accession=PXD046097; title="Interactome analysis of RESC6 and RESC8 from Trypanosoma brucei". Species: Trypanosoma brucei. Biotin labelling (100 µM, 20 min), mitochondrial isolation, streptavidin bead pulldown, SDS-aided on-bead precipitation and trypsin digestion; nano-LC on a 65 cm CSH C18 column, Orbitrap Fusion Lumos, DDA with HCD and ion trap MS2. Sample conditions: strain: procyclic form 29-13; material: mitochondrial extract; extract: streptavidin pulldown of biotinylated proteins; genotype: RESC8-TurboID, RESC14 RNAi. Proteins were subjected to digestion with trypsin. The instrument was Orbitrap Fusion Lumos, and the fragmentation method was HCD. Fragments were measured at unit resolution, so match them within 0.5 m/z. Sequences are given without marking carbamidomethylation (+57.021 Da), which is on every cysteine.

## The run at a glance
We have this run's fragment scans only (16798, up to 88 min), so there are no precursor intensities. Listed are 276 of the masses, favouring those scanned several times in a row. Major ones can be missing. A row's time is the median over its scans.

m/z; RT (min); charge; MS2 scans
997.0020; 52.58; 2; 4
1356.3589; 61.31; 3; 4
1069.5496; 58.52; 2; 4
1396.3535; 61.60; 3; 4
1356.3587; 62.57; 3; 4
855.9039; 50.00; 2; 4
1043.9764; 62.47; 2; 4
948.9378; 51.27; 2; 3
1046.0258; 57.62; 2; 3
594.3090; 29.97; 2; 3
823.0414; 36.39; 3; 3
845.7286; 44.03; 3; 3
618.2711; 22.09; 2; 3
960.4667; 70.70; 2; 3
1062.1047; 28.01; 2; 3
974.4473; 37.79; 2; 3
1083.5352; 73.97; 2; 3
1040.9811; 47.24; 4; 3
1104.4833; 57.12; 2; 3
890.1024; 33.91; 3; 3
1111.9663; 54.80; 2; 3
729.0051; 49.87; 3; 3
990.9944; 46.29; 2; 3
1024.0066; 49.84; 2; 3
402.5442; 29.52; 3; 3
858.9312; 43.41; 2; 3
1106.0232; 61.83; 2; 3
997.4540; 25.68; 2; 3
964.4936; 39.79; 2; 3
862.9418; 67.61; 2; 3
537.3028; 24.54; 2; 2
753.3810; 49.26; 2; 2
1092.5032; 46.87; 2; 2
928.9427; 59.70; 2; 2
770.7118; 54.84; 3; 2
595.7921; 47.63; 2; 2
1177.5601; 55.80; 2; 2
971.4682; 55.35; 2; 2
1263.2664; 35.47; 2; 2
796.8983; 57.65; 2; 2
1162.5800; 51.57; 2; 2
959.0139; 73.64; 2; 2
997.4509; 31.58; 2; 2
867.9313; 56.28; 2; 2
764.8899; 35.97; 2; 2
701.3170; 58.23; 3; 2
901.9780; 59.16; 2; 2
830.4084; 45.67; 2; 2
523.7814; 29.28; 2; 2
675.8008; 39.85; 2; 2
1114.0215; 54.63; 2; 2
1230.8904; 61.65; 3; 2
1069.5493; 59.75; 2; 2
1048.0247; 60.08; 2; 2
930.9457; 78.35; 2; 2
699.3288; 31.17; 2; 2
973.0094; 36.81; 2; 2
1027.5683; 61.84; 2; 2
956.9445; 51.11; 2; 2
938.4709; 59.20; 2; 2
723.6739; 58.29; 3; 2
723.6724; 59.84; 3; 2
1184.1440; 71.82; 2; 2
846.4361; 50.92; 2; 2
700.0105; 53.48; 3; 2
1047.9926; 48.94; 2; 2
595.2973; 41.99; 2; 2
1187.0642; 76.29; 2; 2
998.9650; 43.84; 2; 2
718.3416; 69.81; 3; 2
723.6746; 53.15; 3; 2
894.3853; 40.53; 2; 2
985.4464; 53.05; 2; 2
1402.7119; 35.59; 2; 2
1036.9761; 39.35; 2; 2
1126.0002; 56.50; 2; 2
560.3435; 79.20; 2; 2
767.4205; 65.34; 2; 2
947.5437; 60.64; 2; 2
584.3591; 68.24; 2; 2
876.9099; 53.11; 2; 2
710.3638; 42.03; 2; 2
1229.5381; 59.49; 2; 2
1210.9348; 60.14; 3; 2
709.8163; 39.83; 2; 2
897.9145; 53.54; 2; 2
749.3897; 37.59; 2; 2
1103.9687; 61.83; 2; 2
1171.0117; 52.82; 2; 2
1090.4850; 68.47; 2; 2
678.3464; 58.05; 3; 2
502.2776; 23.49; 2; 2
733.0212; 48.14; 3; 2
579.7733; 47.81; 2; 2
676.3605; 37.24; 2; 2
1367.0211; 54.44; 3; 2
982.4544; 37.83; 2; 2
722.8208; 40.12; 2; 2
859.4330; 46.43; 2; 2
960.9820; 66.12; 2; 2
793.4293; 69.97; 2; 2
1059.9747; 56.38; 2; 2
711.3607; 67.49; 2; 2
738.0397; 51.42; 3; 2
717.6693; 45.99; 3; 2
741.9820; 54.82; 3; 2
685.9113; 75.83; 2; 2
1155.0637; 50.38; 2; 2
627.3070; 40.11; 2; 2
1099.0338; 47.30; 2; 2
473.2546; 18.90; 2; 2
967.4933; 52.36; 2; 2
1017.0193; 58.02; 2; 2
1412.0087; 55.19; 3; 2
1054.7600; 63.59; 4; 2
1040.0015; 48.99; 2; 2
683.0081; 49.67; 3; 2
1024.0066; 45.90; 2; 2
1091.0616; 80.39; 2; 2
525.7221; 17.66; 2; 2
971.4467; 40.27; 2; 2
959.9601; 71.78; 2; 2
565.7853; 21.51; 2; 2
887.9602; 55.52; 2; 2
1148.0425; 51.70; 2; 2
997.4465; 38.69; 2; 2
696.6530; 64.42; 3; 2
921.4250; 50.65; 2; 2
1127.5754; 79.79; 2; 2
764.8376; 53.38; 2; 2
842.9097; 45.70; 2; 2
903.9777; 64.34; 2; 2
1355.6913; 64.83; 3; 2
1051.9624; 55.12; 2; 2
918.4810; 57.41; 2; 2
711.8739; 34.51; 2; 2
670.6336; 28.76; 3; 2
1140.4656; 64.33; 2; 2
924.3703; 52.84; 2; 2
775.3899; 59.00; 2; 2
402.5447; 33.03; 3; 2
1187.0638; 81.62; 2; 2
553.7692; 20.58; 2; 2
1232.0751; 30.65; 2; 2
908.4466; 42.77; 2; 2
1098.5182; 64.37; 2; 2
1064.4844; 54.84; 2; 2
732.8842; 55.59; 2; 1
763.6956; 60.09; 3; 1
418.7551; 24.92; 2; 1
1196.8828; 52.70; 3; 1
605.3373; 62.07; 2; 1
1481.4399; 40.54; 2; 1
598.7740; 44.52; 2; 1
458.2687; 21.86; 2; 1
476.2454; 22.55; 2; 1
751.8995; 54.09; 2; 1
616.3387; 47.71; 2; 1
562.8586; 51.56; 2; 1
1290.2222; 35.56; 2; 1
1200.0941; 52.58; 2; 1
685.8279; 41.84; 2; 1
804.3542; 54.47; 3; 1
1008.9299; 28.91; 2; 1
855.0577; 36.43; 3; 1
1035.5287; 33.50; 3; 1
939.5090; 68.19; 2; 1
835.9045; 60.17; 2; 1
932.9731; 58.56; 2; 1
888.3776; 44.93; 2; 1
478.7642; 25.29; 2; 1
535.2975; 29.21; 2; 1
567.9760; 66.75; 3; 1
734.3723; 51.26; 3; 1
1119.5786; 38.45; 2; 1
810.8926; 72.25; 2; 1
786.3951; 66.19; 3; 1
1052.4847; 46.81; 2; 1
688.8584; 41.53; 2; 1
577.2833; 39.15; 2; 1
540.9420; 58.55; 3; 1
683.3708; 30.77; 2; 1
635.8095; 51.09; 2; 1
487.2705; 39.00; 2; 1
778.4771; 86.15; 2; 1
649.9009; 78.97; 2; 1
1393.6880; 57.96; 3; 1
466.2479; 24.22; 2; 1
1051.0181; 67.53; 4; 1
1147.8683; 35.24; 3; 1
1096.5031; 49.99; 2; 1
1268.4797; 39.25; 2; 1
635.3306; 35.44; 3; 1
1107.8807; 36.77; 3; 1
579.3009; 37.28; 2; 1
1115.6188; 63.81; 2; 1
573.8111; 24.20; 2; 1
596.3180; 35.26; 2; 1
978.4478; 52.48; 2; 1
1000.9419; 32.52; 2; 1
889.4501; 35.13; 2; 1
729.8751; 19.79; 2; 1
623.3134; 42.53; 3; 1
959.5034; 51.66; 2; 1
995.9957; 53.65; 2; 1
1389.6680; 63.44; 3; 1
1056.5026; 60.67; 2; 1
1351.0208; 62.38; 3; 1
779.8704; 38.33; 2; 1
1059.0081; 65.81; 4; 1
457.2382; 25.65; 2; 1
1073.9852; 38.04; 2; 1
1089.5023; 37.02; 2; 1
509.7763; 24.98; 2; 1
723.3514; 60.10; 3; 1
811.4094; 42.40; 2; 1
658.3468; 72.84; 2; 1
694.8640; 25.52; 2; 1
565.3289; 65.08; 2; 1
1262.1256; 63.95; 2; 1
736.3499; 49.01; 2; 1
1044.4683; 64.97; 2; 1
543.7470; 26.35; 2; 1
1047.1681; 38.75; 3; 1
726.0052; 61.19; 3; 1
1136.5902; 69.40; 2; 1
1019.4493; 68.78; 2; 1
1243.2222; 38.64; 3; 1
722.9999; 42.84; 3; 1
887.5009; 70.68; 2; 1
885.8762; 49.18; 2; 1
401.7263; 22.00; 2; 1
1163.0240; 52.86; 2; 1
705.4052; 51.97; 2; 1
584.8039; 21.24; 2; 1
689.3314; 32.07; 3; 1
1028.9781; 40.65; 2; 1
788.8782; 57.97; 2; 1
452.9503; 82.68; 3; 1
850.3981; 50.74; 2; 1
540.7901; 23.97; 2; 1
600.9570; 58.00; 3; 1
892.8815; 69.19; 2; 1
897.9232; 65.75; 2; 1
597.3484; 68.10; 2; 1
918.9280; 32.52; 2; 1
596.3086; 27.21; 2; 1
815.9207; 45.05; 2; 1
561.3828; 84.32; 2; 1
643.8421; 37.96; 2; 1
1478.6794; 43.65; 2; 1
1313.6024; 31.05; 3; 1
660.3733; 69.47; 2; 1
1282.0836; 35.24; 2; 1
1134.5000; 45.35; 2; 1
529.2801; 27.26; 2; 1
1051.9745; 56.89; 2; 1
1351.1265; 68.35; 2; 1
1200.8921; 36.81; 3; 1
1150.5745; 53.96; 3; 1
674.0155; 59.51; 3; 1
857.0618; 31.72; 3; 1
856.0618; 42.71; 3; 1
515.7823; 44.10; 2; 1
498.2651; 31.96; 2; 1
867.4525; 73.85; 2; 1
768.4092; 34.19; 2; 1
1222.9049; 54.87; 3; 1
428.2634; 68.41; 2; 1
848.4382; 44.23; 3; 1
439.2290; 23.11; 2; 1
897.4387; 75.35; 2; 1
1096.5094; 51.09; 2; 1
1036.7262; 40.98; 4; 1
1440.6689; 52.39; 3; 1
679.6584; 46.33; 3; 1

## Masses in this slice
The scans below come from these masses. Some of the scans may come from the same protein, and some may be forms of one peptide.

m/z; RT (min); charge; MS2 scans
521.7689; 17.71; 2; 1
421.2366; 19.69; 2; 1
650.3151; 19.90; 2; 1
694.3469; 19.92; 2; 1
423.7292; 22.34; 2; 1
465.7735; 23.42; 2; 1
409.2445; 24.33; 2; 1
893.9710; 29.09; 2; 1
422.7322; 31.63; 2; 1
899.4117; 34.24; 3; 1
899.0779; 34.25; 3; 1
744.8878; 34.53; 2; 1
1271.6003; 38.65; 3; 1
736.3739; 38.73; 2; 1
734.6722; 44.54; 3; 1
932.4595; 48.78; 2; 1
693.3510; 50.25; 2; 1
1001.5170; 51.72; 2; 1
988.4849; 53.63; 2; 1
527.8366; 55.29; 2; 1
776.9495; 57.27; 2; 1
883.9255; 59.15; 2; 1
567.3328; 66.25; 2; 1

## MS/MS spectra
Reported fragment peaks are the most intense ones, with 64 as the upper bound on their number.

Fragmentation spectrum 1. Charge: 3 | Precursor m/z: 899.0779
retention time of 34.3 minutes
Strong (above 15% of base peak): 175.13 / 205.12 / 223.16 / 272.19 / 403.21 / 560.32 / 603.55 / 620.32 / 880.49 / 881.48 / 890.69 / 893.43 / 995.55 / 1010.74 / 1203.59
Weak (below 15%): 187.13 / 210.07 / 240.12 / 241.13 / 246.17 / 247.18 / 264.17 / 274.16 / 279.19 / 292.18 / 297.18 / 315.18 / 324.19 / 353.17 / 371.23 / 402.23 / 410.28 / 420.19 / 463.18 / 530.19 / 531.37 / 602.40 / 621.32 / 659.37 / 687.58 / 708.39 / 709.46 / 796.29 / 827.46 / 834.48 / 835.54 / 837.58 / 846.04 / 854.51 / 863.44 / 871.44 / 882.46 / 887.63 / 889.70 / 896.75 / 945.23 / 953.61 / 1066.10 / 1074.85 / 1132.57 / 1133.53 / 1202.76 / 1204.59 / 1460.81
Best candidate: QYQQQNNTTESGIAHDPYPNAYR (prob. 99%)
Source protein: Ubiquitin-like domain-containing protein (Tb09.160.0370, Q38G04)
Fragment matches:
175.13  y1
205.12  y3^2
264.17  a2
274.16  b2-18
292.18  b2
402.23  b3-18
403.21  b3-17
420.19  b3
530.19  b4-18
602.40  y10^2 or y5-18
620.32  y5
621.32  y5 isotope
687.58  y12^2
846.04  y15^2
863.44  y7-17
880.49  y7
881.48  y7 isotope
887.63  y16-18^2
893.43  prec-18^3
896.75  y16^2
953.61  y17^2
995.55  y8
1010.74  y18^2
1074.85  y19^2
1132.57  y9
1133.53  y9 isotope
1202.76  y21^2
1203.59  y10
1204.59  y10 isotope
1460.81  y13

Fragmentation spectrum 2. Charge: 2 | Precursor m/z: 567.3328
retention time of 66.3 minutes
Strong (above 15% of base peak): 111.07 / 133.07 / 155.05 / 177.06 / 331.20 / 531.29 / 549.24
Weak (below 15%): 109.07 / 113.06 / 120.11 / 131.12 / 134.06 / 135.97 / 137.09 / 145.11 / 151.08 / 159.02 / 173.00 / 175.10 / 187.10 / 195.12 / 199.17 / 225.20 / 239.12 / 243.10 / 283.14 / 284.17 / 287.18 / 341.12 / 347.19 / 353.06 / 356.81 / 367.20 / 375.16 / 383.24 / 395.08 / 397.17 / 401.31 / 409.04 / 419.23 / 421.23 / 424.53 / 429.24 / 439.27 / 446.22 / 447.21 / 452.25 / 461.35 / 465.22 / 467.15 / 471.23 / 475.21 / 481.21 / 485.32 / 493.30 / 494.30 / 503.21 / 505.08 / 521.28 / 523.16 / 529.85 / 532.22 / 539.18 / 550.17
Best candidate: no reliable match

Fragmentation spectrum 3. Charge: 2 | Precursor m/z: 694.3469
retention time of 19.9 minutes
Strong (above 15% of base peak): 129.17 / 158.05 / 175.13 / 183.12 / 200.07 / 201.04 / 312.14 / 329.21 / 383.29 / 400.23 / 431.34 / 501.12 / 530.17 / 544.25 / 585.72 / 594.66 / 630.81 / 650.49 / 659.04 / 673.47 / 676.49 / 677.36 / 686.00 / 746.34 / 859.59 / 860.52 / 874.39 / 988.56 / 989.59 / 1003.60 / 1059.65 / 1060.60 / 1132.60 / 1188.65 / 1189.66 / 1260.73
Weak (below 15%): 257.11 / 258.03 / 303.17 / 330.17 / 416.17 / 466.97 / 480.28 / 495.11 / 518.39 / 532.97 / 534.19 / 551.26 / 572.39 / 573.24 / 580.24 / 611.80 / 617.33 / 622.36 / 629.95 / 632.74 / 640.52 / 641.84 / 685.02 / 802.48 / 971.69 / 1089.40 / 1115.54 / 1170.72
Best candidate: AQEAEGEEIQKR (prob. 99%)
Source protein: Paraflagellar rod component Par4, putative (Tb05.45E22.830, Q57Z01)
Fragment matches:
175.13  y1
183.12  b2-17
200.07  b2
303.17  y2
312.14  b3-17
329.21  b3
383.29  b4-17
400.23  b4
431.34  y3
495.11  y8^2
544.25  y4
659.04  y11^2
673.47  y5
802.48  y6
859.59  y7
860.52  y7 isotope
988.56  y8
989.59  y8 isotope
1059.65  y9
1060.60  y9 isotope
1188.65  y10
1189.66  y10 isotope

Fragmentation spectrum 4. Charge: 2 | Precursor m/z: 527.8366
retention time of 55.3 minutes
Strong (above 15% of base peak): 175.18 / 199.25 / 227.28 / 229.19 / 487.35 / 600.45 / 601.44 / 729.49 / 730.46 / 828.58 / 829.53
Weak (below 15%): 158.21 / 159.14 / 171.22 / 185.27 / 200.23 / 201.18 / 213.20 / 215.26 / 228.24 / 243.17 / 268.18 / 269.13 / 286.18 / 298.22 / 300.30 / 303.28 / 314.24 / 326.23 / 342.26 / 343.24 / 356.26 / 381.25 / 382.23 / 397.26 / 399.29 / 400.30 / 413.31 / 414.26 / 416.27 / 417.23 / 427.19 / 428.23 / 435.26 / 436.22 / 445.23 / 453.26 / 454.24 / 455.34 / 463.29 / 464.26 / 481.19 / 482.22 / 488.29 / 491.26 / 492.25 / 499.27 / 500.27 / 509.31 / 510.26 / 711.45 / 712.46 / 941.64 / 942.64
Best candidate: LLVELALQR (prob. 99%)
Source protein: Uncharacterized protein (Tb09.160.3050, Q38F97)
Fragment matches:
158.21  y1-17
175.18  y1
199.25  a2
227.28  b2
286.18  y2-17
298.22  a3
303.28  y2
326.23  b3
399.29  y3-17
400.30  y3-17 isotope
416.27  y3
455.34  b4
487.35  y4
488.29  y4 isotope
600.45  y5
601.44  y5 isotope
711.45  y6-18
729.49  y6
730.46  y6 isotope
828.58  y7
829.53  y7 isotope
941.64  y8
942.64  y8 isotope

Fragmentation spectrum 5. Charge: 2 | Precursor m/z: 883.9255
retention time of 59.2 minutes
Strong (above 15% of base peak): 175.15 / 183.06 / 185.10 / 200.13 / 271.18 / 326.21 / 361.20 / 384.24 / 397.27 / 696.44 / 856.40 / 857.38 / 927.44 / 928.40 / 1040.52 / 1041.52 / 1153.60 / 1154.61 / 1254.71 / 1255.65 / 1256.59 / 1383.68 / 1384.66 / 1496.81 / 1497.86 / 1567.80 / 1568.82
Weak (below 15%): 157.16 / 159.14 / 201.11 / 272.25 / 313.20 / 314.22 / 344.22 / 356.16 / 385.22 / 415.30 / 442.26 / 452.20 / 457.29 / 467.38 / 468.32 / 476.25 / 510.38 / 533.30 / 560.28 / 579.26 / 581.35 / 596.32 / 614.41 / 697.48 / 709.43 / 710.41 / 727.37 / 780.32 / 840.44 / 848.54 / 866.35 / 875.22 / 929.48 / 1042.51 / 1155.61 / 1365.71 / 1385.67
Best candidate: AQALETILACYGDADR (prob. 99%)
Source protein: Uncharacterized protein (Tb10.406.0630, Q389U7)
Fragment matches:
157.16  y1-18
175.15  y1
183.06  b2-17
200.13  b2
271.18  b3
344.22  y3-17
361.20  y3
384.24  b4
476.25  y4
533.30  y5
596.32  b6-18
614.41  b6
696.44  y6
697.48  y6 isotope
709.43  b7-18
727.37  b7
840.44  b8
848.54  y15^2
856.40  y7
857.38  y7 isotope
875.22  prec-18^2
927.44  y8
928.40  y8 isotope
1040.52  y9
1041.52  y9 isotope
1153.60  y10
1154.61  y10 isotope
1254.71  y11
1255.65  y11 isotope
1365.71  y12-18
1383.68  y12
1384.66  y12 isotope
1496.81  y13
1497.86  y13 isotope
1567.80  y14
1568.82  y14 isotope

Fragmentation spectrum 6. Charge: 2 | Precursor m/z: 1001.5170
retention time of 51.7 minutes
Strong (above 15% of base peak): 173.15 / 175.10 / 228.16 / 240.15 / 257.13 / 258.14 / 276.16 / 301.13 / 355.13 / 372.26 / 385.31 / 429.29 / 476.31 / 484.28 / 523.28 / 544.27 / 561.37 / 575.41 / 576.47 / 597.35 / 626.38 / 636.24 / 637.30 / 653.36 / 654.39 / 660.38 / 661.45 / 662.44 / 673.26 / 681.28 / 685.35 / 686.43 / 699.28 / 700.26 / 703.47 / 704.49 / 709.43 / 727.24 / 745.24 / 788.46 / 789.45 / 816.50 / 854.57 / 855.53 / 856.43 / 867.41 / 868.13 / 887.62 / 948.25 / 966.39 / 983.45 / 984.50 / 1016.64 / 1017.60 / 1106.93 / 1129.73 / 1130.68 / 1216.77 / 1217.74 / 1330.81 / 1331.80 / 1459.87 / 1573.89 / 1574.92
Best candidate: TAQQDQNSLEALQVSIEK (prob. 99%)
Source protein: Uncharacterized protein (Tb03.1J15.780, Q57XV1)
Fragment matches:
173.15  b2
276.16  y2
301.13  b3
429.29  b4
476.31  y4
544.27  b5
575.41  y5
654.39  b6-18
703.47  y6
704.49  y6 isotope
816.50  y7
856.43  b8-17
887.62  y8
1016.64  y9
1017.60  y9 isotope
1129.73  y10
1130.68  y10 isotope
1216.77  y11
1217.74  y11 isotope
1330.81  y12
1331.80  y12 isotope
1573.89  y14
1574.92  y14 isotope

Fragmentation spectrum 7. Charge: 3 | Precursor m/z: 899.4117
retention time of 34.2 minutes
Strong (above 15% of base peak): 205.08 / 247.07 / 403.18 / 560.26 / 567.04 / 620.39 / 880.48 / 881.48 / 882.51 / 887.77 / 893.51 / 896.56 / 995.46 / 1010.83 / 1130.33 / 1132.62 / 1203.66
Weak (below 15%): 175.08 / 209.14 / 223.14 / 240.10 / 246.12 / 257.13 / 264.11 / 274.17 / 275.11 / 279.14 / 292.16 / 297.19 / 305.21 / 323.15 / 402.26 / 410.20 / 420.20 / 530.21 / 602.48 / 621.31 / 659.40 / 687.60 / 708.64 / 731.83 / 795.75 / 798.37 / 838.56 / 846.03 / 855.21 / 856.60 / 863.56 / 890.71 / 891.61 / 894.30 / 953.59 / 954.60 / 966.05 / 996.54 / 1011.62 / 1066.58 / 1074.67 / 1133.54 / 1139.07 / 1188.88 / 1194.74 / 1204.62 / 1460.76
Best candidate: QYQQQNNTTESGIAHDPYPNAYR isolated at M+1 (prob. 75%); QYQQQN[Deamidated]NTTESGIAHDPYPNAYR (prob. 10%); QYQQQNN[Deamidated]TTESGIAHDPYPNAYR (prob. 5%)
Source protein: Ubiquitin-like domain-containing protein (Tb09.160.0370, Q38G04)
Fragment matches under the best match:
175.08  y1
264.11  a2
274.17  b2-18
275.11  b2-17
292.16  b2
402.26  b3-18
403.18  b3-17
420.20  b3
530.21  b4-18
567.04  y9^2
620.39  y5
687.60  y12^2
846.03  y15^2
856.60  y22^3
880.48  y7
893.51  prec-18^3
896.56  y16^2
953.59  y17^2
995.46  y8
996.54  y8 isotope
1010.83  y18^2
1074.67  y19^2
1132.62  y9
1133.54  y9 isotope
1203.66  y10
1204.62  y10 isotope
1460.76  y13

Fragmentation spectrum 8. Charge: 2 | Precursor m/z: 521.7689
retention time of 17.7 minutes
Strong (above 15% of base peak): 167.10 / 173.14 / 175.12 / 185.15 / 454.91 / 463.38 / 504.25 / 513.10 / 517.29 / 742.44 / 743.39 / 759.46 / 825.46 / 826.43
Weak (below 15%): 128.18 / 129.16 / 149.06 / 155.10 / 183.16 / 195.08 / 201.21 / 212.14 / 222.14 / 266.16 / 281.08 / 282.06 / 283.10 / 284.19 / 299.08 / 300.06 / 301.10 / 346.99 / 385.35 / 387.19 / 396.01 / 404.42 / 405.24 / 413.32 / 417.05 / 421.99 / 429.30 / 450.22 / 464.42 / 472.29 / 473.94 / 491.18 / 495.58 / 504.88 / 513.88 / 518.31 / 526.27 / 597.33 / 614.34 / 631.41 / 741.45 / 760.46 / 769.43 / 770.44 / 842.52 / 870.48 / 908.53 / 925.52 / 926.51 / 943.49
Best candidate: unknown

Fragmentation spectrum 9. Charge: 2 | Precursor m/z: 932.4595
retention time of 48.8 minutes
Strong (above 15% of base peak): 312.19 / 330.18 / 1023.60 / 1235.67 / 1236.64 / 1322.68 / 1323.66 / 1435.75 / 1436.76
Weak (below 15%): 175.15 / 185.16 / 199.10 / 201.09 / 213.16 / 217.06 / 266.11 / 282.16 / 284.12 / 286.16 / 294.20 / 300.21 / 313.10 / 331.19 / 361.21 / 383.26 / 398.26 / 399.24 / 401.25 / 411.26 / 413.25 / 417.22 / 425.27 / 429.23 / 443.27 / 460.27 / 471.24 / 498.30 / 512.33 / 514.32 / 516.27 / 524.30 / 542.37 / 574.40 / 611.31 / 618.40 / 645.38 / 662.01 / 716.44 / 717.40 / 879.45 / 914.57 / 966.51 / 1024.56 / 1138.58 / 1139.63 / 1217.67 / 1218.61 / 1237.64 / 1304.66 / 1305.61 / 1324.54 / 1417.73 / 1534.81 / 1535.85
Best candidate: ESLVLSPDGSYAANVGER (prob. 99%)
Source protein: Uncharacterized protein (Tb09.160.3050, Q38F97)
Fragment matches:
175.15  y1
199.10  b2-18
217.06  b2
286.16  y2-18
312.19  b3-18
330.18  b3
361.21  y3
401.25  a4
411.26  b4-18
429.23  b4
443.27  y4-17
460.27  y4
512.33  y10^2
514.32  a5
524.30  b5-18
542.37  b5
574.40  y5
611.31  b6-18
618.40  y12^2
645.38  y6
662.01  y13^2
716.44  y7
717.40  y7 isotope
879.45  y8
966.51  y9
1023.60  y10
1024.56  y10 isotope
1138.58  y11
1139.63  y11 isotope
1217.67  y12-18
1218.61  y12-17
1235.67  y12
1236.64  y12 isotope
1304.66  y13-18
1305.61  y13-17
1322.68  y13
1323.66  y13 isotope
1417.73  y14-18
1435.75  y14
1436.76  y14 isotope
1534.81  y15
1535.85  y15 isotope

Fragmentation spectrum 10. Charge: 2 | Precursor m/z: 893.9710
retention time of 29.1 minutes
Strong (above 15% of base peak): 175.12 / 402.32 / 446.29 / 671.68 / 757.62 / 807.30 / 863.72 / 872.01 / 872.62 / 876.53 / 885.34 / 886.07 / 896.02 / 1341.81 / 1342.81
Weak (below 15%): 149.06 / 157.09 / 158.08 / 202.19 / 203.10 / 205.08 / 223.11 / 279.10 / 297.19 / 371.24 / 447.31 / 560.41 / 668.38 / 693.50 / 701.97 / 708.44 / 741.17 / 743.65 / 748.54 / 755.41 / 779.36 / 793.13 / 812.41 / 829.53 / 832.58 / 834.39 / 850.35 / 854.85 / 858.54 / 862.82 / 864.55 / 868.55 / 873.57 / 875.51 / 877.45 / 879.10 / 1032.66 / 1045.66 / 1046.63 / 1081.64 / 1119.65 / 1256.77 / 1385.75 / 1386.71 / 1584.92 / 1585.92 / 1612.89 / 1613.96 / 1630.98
Best candidate: TTSRPYGGVLSHEQVR (prob. 99%)
Source protein: 60S ribosomal protein L34, putative (Tb11.01.1480, Q383V6)
Fragment matches:
157.09  y1-18
175.12  y1 or a2
203.10  b2
402.32  y3
446.29  b4
447.31  b4 isotope
560.41  b11^2
668.38  y5
671.68  y12^2
693.50  b13^2
755.41  y6
757.62  b14^2
793.13  y14^2
868.55  y7
885.34  prec-18^2
1032.66  b10
1081.64  y10
1119.65  b11
1256.77  b12
1341.81  y12
1342.81  y12 isotope
1385.75  b13
1386.71  b13 isotope
1584.92  y14
1585.92  y14 isotope
1612.89  b15
1613.96  b15 isotope

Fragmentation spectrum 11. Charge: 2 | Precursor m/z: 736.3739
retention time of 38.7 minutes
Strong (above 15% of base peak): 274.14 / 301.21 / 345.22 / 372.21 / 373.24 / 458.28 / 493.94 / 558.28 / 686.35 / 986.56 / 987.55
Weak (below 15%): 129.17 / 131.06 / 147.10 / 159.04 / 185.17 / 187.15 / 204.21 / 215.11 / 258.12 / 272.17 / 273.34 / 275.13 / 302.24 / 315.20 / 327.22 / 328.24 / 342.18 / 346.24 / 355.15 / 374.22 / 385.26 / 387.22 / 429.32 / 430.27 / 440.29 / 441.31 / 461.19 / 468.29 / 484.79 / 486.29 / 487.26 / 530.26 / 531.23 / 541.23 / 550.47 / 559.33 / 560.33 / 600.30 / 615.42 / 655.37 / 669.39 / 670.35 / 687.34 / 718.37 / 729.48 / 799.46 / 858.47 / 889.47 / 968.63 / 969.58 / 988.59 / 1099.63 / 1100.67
Best candidate: TGDVIPCNWKPGK (prob. 99%)
Source protein: thioredoxin-dependent peroxiredoxin (Tb08.26N11.460, D6XKT6)
Fragment matches:
129.17  y1-18
131.06  a2
147.10  y1
187.15  y2-17
204.21  y2
274.14  b3
301.21  y3
345.22  a4
355.15  b4-18
373.24  b4
374.22  b4 isotope
429.32  y4
430.27  y4 isotope
458.28  a5
468.29  b5-18
486.29  b5
487.26  b5 isotope
493.94  y8^2
550.47  y9^2
615.42  y5
729.48  y6
889.47  y7
969.58  y8-17
986.56  y8
987.55  y8 isotope
1099.63  y9
1100.67  y9 isotope

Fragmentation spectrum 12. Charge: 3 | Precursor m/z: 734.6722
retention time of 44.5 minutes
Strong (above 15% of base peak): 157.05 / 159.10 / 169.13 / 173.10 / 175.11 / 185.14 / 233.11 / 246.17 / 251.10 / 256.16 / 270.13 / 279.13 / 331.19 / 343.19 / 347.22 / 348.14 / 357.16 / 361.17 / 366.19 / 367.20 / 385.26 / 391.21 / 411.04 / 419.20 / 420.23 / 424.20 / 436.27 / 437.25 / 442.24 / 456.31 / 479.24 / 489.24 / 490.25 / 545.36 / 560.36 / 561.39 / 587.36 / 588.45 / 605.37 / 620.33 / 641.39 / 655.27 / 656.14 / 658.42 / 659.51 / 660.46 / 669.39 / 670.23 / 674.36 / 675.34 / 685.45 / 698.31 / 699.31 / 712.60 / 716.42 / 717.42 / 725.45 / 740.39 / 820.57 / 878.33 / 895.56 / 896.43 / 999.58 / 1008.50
Best candidate: no confident match

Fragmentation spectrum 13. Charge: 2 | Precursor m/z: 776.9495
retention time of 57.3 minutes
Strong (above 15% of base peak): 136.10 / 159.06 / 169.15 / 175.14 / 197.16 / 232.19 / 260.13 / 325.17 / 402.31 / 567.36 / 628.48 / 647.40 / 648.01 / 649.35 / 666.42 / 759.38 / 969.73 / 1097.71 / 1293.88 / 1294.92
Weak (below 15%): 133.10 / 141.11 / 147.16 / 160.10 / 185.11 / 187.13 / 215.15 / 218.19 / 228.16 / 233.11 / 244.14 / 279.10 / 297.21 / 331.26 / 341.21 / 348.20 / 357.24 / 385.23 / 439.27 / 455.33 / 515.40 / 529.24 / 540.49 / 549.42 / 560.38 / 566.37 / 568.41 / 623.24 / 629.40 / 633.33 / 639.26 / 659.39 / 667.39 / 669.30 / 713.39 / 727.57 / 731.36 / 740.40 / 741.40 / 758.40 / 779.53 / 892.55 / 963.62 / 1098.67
Best candidate: CVPVQNQVLIALAK (prob. 99%)
Source protein: Uncharacterized protein (Tb10.406.0630, Q389U7)
Fragment matches:
133.10  a1
147.16  y1
218.19  y2
232.19  a2
260.13  b2
331.26  y3
357.24  b3
385.23  y4-17
402.31  y4
515.40  y5
549.42  y10^2
566.37  b5-18
567.36  b5-17
628.48  y6
629.40  y6 isotope
647.40  y12^2
727.57  y7
969.73  y9
1097.71  y10
1098.67  y10 isotope
1293.88  y12
1294.92  y12 isotope

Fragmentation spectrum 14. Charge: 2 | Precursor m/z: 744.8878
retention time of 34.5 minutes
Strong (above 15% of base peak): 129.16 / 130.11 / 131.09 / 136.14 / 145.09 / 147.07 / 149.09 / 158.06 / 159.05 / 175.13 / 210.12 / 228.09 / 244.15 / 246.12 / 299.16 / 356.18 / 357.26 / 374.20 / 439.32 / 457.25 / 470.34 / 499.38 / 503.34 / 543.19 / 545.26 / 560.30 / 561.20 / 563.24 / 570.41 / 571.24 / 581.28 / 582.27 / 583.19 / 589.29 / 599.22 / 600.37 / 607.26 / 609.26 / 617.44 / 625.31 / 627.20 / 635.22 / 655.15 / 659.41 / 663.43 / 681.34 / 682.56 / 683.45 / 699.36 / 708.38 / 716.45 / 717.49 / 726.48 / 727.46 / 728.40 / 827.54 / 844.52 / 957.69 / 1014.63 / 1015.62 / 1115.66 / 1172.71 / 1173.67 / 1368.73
Best candidate: SGTAGTGLQVNENIK (prob. 99%)
Source protein: Probable eukaryotic initiation factor 4A (Tb11.01.0610, Q384E1)
Fragment matches:
129.16  y1-18
145.09  b2
147.07  y1
246.12  b3
299.16  b4-18
356.18  b5-18
374.20  b5 or y3
457.25  b6-18
470.34  y8-18^2
503.34  y4
617.44  y5
699.36  y6-17
716.45  y6
717.49  y6 isotope
844.52  y7
957.69  y8
1014.63  y9
1015.62  y9 isotope
1115.66  y10
1172.71  y11
1173.67  y11 isotope

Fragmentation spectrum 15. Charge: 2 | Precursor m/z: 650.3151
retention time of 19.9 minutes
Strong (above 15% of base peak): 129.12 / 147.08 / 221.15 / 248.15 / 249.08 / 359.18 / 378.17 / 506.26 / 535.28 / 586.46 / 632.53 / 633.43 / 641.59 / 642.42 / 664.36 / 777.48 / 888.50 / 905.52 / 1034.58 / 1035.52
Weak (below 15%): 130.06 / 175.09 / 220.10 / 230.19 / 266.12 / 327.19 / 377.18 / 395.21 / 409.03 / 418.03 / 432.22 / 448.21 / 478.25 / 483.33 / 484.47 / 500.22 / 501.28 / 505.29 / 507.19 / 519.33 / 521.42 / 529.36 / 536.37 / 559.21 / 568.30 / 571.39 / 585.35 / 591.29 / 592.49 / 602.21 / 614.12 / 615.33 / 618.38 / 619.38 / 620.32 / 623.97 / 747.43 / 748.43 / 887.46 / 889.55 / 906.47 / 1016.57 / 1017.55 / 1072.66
Best candidate: QHEQLESAETK (prob. 99%)
Source protein: Uncharacterized protein (Tb07.22O10.540, Q57XM5)
Fragment matches:
129.12  y1-18
147.08  y1
230.19  y2-18
248.15  y2 or b2-18
266.12  b2
359.18  y3-18
377.18  b3-18 or y3
378.17  b3-17
395.21  b3
448.21  y4
505.29  b4-18
506.26  b4-17
535.28  y5
536.37  y5 isotope
586.46  y10^2
618.38  b5-18
619.38  b5-17
620.32  b5-17 isotope
641.59  prec-18^2
664.36  y6
747.43  b6-18
748.43  b6-17
777.48  y7
887.46  y8-18
888.50  y8-17
889.55  y8-17 isotope
905.52  y8
1016.57  y9-18
1034.58  y9

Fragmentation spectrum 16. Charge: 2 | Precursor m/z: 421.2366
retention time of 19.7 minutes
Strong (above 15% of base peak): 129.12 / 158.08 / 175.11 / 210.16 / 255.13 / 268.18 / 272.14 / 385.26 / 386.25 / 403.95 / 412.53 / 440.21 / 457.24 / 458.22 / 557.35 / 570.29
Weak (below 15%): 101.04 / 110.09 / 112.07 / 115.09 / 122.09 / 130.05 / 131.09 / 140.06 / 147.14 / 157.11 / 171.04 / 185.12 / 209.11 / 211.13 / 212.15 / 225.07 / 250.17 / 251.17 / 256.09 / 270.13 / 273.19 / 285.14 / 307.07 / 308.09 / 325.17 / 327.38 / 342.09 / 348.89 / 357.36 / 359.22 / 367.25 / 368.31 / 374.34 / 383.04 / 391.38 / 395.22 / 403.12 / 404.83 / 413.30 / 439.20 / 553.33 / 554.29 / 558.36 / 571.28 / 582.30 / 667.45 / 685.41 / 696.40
Best candidate: QRGDIPR (prob. 99%)
Source protein: Ubiquitin-like domain-containing protein (Tb09.160.0370, Q38G04)
Fragment matches:
101.04  a1
157.11  y1-18
158.08  y1-17
175.11  y1
255.13  y2-17
268.18  b2-17
272.14  y2
285.14  b2
325.17  b3-17
357.36  y6^2
367.25  y3-18
385.26  y3
386.25  y3 isotope
412.53  prec-18^2
439.20  b4-18
440.21  b4-17
457.24  b4
458.22  b4 isotope
553.33  b5-17
557.35  y5
558.36  y5 isotope
570.29  b5
571.28  b5 isotope
667.45  b6
696.40  y6-17

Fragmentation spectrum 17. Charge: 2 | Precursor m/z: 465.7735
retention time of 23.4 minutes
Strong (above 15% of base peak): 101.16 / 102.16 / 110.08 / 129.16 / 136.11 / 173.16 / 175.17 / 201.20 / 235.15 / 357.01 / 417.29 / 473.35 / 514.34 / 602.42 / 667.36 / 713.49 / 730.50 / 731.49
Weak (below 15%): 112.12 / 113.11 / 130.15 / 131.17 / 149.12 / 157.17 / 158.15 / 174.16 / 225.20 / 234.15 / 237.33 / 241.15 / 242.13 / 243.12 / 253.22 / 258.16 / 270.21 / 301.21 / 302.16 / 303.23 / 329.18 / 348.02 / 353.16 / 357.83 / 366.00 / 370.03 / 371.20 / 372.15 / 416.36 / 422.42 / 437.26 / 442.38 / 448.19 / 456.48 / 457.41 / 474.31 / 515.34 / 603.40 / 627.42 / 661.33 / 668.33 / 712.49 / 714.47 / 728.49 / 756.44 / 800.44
Best candidate: SLQEGLKR (prob. 99%)
Source protein: Ubiquitin-like domain-containing protein (Tb09.160.0370, Q38G04)
Fragment matches:
157.17  y1-18
158.15  y1-17
173.16  a2
175.17  y1
201.20  b2
237.33  y4^2
301.21  a3
303.23  y2
329.18  b3
366.00  y6^2
416.36  y3
422.42  y7^2
473.35  y4
474.31  y4 isotope
515.34  b5
602.42  y5
603.40  y5 isotope
712.49  y6-18
713.49  y6-17
714.47  y6-17 isotope
728.49  a7
730.50  y6
731.49  y6 isotope
756.44  b7

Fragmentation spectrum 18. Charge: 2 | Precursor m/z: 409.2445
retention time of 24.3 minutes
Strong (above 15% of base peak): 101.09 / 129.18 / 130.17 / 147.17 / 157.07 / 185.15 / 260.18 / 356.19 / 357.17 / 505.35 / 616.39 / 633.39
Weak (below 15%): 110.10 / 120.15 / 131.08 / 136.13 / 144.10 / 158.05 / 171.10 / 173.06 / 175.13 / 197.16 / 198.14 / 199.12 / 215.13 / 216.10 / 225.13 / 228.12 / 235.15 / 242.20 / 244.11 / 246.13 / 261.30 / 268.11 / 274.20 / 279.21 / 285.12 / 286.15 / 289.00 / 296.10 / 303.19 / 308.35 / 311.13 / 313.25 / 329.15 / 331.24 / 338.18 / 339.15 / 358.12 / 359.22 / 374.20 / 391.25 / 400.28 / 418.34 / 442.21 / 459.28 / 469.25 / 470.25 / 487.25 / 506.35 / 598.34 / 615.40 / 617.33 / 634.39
Best candidate: ALQSSAIK (prob. 99%)
Source protein: Fructose-bisphosphate aldolase, glycosomal (ALD, P07752)
Fragment matches:
129.18  y1-18
147.17  y1
157.07  a2
185.15  b2
242.20  y2-18
260.18  y2
296.10  b3-17
331.24  y3
418.34  y4
469.25  b5-18
487.25  b5
505.35  y5
506.35  y5 isotope
615.40  y6-18
616.39  y6-17
617.33  y6-17 isotope
633.39  y6
634.39  y6 isotope

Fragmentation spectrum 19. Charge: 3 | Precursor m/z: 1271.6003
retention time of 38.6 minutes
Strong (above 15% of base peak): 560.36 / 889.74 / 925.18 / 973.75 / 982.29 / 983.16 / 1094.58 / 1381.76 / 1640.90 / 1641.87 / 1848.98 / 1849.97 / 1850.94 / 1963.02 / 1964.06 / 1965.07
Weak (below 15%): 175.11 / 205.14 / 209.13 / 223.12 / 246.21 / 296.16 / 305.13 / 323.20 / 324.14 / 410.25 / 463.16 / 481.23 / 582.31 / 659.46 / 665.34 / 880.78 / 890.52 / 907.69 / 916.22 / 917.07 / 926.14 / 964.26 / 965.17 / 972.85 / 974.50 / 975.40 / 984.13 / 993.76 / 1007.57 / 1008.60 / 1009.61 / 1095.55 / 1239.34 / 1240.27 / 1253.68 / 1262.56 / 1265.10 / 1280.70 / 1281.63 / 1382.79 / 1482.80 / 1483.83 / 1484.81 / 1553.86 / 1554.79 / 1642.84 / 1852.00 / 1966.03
Best candidate: no peptide assigned

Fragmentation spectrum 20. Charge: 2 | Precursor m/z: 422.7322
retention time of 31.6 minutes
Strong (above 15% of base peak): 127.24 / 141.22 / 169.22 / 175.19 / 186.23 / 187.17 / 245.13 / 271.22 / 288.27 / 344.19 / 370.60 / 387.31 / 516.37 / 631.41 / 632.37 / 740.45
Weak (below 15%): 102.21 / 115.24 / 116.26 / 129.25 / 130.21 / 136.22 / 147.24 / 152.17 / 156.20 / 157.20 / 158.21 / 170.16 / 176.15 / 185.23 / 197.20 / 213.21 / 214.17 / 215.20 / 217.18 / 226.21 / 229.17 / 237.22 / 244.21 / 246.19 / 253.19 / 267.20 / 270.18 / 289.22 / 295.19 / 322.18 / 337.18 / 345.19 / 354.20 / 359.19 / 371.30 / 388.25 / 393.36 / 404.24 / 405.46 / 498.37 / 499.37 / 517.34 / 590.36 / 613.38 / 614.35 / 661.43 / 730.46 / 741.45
Best candidate: NVDEVLR (prob. 98%)
Source protein: thioredoxin-dependent peroxiredoxin (Tb08.26N11.460, D6XKT6)
Fragment matches:
157.20  y1-18
158.21  y1-17
175.19  y1
186.23  a2
197.20  b2-17
214.17  b2
271.22  y2-17
288.27  y2
387.31  y3
388.25  y3 isotope
498.37  y4-18
516.37  y4
517.34  y4 isotope
613.38  y5-18
614.35  y5-17
631.41  y5
632.37  y5 isotope
730.46  y6

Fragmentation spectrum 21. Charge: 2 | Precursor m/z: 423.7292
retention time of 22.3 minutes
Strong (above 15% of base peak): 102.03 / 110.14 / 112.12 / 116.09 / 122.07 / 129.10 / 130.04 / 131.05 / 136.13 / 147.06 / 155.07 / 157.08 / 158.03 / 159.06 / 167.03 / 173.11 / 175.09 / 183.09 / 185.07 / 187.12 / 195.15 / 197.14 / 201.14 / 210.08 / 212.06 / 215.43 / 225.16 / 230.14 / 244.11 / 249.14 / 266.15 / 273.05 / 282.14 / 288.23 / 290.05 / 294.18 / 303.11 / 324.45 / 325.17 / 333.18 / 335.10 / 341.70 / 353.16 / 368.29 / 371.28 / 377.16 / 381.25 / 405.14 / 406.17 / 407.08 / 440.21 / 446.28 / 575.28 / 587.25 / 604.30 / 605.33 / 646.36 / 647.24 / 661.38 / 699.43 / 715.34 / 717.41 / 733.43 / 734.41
Best candidate: ISAGHSFK (prob. 99%)
Source protein: Uncharacterized protein (Tb11.02.4120, Q385E4)
Fragment matches:
110.14  imm H
129.10  y1-18
147.06  y1
173.11  a2
183.09  b2-18
201.14  b2
244.11  a3
288.23  y5^2
294.18  y2
381.25  y3
575.28  y5
646.36  y6
715.34  y7-18
733.43  y7
734.41  y7 isotope

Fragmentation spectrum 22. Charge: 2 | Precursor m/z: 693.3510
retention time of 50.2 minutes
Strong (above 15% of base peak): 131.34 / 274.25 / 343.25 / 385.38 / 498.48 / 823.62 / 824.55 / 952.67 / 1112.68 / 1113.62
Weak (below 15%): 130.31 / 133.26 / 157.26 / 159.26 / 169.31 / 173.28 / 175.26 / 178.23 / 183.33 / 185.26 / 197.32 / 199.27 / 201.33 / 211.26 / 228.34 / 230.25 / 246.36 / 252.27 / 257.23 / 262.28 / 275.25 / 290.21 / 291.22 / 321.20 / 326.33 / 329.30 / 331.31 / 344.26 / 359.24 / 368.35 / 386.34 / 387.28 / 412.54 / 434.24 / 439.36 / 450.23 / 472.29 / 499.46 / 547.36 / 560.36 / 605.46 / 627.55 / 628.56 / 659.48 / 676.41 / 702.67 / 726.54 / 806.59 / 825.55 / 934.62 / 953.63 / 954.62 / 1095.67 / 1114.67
Best candidate: LCCEPVELPIR (prob. 99%)
Source protein: Uncharacterized protein (Tb09.160.3050, Q38F97)
Fragment matches:
157.26  y1-18
175.26  y1
246.36  a2
257.23  b2-17
274.25  b2
368.35  y3-17
385.38  y3
386.34  y3 isotope
412.54  y7^2
434.24  b3
498.48  y4
499.46  y4 isotope
627.55  y5
628.56  y5 isotope
726.54  y6
806.59  y7-17
823.62  y7
824.55  y7 isotope
934.62  y8-18
952.67  y8
953.63  y8 isotope
1095.67  y9-17
1112.68  y9
1113.62  y9 isotope

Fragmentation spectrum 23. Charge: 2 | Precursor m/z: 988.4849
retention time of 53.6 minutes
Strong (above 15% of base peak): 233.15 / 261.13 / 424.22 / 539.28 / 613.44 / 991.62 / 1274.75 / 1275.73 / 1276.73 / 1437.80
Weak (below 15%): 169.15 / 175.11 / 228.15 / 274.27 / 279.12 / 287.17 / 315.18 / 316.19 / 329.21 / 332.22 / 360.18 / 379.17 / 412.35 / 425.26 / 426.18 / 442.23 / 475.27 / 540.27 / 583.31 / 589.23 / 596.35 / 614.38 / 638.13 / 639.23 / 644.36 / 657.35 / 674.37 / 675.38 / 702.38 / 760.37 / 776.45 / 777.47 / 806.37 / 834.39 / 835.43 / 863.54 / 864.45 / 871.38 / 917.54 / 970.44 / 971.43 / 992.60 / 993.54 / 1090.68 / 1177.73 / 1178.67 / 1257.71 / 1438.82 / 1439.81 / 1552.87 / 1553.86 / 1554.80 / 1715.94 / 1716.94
Best candidate: M[Oxidation]LYDYPSVQSYPIEVR (prob. 99%)
Source protein: Ubiquitin-like domain-containing protein (Tb09.160.0370, Q38G04)
Fragment matches:
175.11  y1
233.15  a2
261.13  b2
274.27  y2
424.22  b3
425.26  b3 isotope
539.28  b4
540.27  b4 isotope
596.35  y5-17
613.44  y5
614.38  y5 isotope
638.13  y11^2
674.37  a5
702.38  b5
776.45  y6
777.47  y6 isotope
863.54  y7
864.45  y7 isotope
991.62  y8
992.60  y8 isotope
1090.68  y9
1177.73  y10
1257.71  y11-17
1274.75  y11
1275.73  y11 isotope
1437.80  y12
1438.82  y12 isotope
1552.87  y13
1553.86  y13 isotope
1715.94  y14
1716.94  y14 isotope

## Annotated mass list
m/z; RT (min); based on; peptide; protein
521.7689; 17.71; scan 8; unlabelled; -
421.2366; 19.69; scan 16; QRGDIPR; Ubiquitin-like domain-containing protein (Q38G04)
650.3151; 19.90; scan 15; QHEQLESAETK; Tb07.22O10.540
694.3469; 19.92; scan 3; AQEAEGEEIQKR; Tb05.45E22.830
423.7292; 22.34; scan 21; ISAGHSFK; Uncharacterized protein (Q385E4)
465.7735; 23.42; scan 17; SLQEGLKR; Ubiquitin-like domain-containing protein (Q38G04)
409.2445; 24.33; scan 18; ALQSSAIK; ALD
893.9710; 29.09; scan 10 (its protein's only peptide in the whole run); TTSRPYGGVLSHEQVR; 60S ribosomal protein L34, putative (Q383V6) (rests on one peptide)
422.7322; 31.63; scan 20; NVDEVLR; Tb08.26N11.460
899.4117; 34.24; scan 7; QYQQQNNTTESGIAHDPYPNAYR isolated at M+1 (modification uncertain); Ubiquitin-like domain-containing protein (Q38G04)
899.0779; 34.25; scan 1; QYQQQNNTTESGIAHDPYPNAYR; Ubiquitin-like domain-containing protein (Q38G04)
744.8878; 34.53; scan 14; SGTAGTGLQVNENIK; Probable eukaryotic initiation factor 4A (Q384E1)
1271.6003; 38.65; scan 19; unlabelled; -
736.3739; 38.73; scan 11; TGDVIPCNWKPGK; Tb08.26N11.460
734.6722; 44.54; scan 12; unlabelled; -
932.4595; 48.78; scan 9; ESLVLSPDGSYAANVGER; Uncharacterized protein (Q38F97)
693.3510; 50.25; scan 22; LCCEPVELPIR; Uncharacterized protein (Q38F97)
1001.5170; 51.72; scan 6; TAQQDQNSLEALQVSIEK; Tb03.1J15.780
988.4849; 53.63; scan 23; M[Oxidation]LYDYPSVQSYPIEVR; Ubiquitin-like domain-containing protein (Q38G04)
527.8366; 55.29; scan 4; LLVELALQR; Uncharacterized protein (Q38F97)
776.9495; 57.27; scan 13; CVPVQNQVLIALAK; Uncharacterized protein (Q389U7)
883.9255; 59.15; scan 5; AQALETILACYGDADR; Uncharacterized protein (Q389U7)
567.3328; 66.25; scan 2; unlabelled; -

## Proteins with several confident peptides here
- Scans 1, 7, 16, 17 and 23: 4 peptides of Ubiquitin-like domain-containing protein (Tb09.160.0370, Q38G04). These scans cover residues 63-70, 294-316 and 357-379 of its 379 residues.
- Scans 4, 9 and 22: 3 peptides of Uncharacterized protein (Tb09.160.3050, Q38F97). These scans cover residues 144-154, 255-272 and 385-393 of its 431 residues.
- Scans 5 and 13: 2 peptides of Uncharacterized protein (Tb10.406.0630, Q389U7). These scans cover residues 67-82 and 330-343 of its 593 residues.
- Scans 11 and 20: 2 peptides of thioredoxin-dependent peroxiredoxin (Tb08.26N11.460, D6XKT6). These scans cover residues 181-187 and 198-210 of its 226 residues.